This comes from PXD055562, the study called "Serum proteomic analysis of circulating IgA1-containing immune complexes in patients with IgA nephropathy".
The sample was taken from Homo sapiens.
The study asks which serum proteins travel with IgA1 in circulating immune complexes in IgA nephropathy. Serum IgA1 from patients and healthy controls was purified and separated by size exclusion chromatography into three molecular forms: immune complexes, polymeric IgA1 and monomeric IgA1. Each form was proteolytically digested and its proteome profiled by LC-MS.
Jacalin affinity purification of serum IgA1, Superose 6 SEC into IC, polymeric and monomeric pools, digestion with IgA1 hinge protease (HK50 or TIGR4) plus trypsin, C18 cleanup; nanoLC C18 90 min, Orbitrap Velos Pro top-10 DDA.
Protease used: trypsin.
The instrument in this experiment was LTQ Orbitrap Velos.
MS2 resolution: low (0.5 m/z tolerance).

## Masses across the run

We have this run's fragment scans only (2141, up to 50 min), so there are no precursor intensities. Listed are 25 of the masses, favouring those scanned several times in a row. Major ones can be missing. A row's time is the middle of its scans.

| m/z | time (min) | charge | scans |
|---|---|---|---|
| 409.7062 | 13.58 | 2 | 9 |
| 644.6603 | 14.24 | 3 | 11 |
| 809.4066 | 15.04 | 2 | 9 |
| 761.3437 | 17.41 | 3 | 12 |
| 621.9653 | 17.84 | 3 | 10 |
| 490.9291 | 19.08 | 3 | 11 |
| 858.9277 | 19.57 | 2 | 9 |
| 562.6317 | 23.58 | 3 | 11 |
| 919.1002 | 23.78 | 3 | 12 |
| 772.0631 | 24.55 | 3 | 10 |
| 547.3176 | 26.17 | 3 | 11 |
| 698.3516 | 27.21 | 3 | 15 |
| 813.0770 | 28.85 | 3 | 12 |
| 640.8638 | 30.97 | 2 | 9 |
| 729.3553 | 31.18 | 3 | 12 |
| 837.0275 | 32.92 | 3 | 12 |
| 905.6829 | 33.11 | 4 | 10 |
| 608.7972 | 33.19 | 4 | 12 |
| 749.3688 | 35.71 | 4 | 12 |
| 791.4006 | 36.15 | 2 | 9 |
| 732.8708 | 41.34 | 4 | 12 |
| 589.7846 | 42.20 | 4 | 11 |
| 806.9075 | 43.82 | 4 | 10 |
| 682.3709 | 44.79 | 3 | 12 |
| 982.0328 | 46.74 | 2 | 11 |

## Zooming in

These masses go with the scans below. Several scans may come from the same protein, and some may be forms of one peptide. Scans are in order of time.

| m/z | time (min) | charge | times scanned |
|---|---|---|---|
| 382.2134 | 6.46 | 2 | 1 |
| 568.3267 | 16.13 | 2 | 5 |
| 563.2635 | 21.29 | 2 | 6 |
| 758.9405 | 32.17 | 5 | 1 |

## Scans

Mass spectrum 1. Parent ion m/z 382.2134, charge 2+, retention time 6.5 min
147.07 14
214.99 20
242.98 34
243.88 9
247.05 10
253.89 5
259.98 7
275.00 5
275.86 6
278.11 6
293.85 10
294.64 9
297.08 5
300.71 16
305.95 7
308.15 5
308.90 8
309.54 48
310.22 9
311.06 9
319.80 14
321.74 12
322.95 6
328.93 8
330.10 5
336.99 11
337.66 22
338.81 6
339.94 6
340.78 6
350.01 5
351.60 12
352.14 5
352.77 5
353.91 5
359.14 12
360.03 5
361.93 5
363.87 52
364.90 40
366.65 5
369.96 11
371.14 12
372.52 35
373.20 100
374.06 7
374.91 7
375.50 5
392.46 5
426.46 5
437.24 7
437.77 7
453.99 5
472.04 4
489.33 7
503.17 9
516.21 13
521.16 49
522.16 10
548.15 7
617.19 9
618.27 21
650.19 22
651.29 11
Peptide: LESSSLK
Probability correct: 0.45
Lower-ranked matches: IESSSLK (confidence 0.45)
The I/L forms fit the peaks equally well.
Protein: Telomere-associated protein RIF1 (RIF1, Q5UIP0) (or a close relative)
Labelled peaks (top candidate): 147.07 (y1); 259.98 (y2); 521.16 (y5); 650.19 (y6); 242.98 (b2); 617.19 (b6); 503.17 (y5-H2O); 214.99 (a2); 373.20 (prec-H2O++); 522.16 (y5 isotope); 651.29 (y6 isotope)

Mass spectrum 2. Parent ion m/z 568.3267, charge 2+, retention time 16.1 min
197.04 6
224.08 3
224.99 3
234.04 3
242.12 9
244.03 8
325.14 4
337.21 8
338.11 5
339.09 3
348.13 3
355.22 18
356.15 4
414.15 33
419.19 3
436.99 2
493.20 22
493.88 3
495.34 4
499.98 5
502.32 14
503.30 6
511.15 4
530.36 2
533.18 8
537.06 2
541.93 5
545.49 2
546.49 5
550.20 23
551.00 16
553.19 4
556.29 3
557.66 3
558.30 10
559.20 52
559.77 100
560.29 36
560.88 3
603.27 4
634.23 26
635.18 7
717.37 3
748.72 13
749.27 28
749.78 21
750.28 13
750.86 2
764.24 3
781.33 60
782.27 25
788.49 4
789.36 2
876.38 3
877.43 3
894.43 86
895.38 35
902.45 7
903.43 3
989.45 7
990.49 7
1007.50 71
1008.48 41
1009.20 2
Peptide: LQIFKNTGSK
Probability correct: 0.98
Protein: Sister chromatid cohesion protein PDS5 homolog B (PDS5B, Q9NTI5)
Labelled peaks: 234.04 (y2); 634.23 (y6); 781.33 (y7); 894.43 (y8); 242.12 (b2); 355.22 (b3); 502.32 (b4); 902.45 (b8); 989.45 (b9); 876.38 (y8-H2O); 877.43 (y8-NH3); 224.08 (b2-H2O); 224.99 (b2-NH3); 337.21 (b3-H2O); 559.20 (prec-H2O++); 356.15 (b3 isotope); 503.30 (b4 isotope); 635.18 (y6 isotope); 782.27 (y7 isotope); 895.38 (y8 isotope); 903.43 (b8 isotope)

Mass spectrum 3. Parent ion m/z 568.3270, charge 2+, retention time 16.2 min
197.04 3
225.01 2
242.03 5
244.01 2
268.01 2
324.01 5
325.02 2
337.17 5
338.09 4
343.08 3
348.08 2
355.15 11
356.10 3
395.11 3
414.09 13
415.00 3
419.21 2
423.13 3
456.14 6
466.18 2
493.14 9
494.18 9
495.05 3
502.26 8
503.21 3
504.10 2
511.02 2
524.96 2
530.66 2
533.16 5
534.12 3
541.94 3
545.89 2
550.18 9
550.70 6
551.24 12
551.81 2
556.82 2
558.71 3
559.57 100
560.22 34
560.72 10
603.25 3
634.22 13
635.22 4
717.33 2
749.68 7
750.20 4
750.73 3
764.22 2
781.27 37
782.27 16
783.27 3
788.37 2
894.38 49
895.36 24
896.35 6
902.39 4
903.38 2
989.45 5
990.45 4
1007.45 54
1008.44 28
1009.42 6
The same precursor as scan 2 and at about the same time. The peaks in common include that scan's b2, b3, b4, b8, b9, y6, y7 and y8.
Peptide: LQIFKNTGSK
Probability correct: 0.90
Protein: Sister chromatid cohesion protein PDS5 homolog B (PDS5B, Q9NTI5)
Labelled peaks: 634.22 (y6); 781.27 (y7); 894.38 (y8); 242.03 (b2); 355.15 (b3); 502.26 (b4); 902.39 (b8); 989.45 (b9); 225.01 (b2-NH3); 337.17 (b3-H2O); 414.09 (b7-H2O++); 559.57 (prec-H2O++); 560.22 (prec-NH3++); 356.10 (b3 isotope); 503.21 (b4 isotope); 635.22 (y6 isotope); 782.27 (y7 isotope); 895.36 (y8 isotope); 903.38 (b8 isotope); 990.45 (b9 isotope)

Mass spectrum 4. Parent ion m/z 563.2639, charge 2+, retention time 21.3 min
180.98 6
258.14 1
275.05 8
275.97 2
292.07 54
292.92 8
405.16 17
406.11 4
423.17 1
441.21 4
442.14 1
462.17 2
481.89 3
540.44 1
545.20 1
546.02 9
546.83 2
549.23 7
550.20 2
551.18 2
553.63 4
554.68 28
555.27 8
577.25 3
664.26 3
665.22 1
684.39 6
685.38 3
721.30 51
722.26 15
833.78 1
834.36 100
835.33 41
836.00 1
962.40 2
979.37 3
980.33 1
Peptide: CSTRTDVSEK
Probability correct: 0.98
Protein: Transcriptional activator GLI3 (GLI3, P10071)
Labelled peaks: 462.17 (y4); 577.25 (y5); 834.36 (y7); 292.07 (b3); 549.23 (b5); 664.26 (b6); 979.37 (b9); 275.05 (b5++ or b3-NH3); 550.20 (b5 isotope); 665.22 (b6 isotope); 835.33 (y7 isotope); 980.33 (b9 isotope)

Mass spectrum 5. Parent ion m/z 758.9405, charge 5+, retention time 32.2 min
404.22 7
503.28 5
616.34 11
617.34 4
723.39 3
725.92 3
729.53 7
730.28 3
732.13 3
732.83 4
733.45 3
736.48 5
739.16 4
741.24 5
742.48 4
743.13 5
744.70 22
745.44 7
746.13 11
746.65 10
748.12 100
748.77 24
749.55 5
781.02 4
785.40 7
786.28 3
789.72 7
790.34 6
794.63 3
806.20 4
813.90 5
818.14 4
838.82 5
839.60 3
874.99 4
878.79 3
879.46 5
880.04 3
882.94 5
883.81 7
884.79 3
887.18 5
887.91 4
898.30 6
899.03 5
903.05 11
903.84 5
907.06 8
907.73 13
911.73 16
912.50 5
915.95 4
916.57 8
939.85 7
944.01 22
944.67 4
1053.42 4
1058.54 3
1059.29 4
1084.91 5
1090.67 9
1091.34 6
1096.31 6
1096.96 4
Peptide: QDGHLWCSTTSNYEQDQKYSFCTDHTVLVQTR
Probability correct: 0.60
Protein: Fibronectin (FN1, P02751), if the peptide is right
Labelled peaks: 404.22 (y3); 503.28 (y4); 616.34 (y5); 617.34 (y5 isotope)

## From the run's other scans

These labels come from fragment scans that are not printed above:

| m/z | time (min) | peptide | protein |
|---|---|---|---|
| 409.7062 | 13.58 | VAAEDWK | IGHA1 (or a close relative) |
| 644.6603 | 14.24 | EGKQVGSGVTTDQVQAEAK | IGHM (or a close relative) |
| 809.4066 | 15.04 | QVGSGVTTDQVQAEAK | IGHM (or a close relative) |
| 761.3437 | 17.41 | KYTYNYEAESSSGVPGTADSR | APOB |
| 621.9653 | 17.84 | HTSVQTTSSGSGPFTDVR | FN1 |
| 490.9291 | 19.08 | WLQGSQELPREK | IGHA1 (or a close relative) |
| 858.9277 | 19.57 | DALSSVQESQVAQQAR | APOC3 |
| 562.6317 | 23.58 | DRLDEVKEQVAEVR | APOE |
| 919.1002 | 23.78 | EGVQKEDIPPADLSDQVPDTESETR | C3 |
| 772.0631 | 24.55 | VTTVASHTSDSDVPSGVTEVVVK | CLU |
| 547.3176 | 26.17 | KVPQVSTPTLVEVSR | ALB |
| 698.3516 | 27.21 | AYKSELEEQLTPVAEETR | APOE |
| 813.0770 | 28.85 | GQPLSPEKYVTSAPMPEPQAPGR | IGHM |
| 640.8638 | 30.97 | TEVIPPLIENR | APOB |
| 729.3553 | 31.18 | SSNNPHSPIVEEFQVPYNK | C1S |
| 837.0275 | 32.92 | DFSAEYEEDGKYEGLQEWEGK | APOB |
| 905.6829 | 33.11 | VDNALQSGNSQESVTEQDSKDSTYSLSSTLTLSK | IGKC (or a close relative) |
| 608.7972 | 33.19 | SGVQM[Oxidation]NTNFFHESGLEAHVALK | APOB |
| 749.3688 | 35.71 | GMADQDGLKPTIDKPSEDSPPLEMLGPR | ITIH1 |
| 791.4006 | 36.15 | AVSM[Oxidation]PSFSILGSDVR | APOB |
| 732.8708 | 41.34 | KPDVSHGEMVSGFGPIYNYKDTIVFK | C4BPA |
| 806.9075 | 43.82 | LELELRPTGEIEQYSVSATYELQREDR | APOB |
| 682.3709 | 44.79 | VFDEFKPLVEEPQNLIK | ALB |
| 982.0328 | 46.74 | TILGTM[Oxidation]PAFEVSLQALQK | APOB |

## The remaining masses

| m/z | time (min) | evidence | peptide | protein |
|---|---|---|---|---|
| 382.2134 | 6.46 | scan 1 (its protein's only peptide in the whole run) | LESSSLK (I or L uncertain) | RIF1 (or a close relative) (rests on one peptide) |
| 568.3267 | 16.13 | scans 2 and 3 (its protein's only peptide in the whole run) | LQIFKNTGSK | PDS5B (rests on one peptide) |
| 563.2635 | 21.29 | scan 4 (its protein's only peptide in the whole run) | CSTRTDVSEK | GLI3 (rests on one peptide) |
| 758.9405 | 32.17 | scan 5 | QDGHLWCSTTSNYEQDQKYSFCTDHTVLVQTR (uncertain) | FN1, if the peptide is right |
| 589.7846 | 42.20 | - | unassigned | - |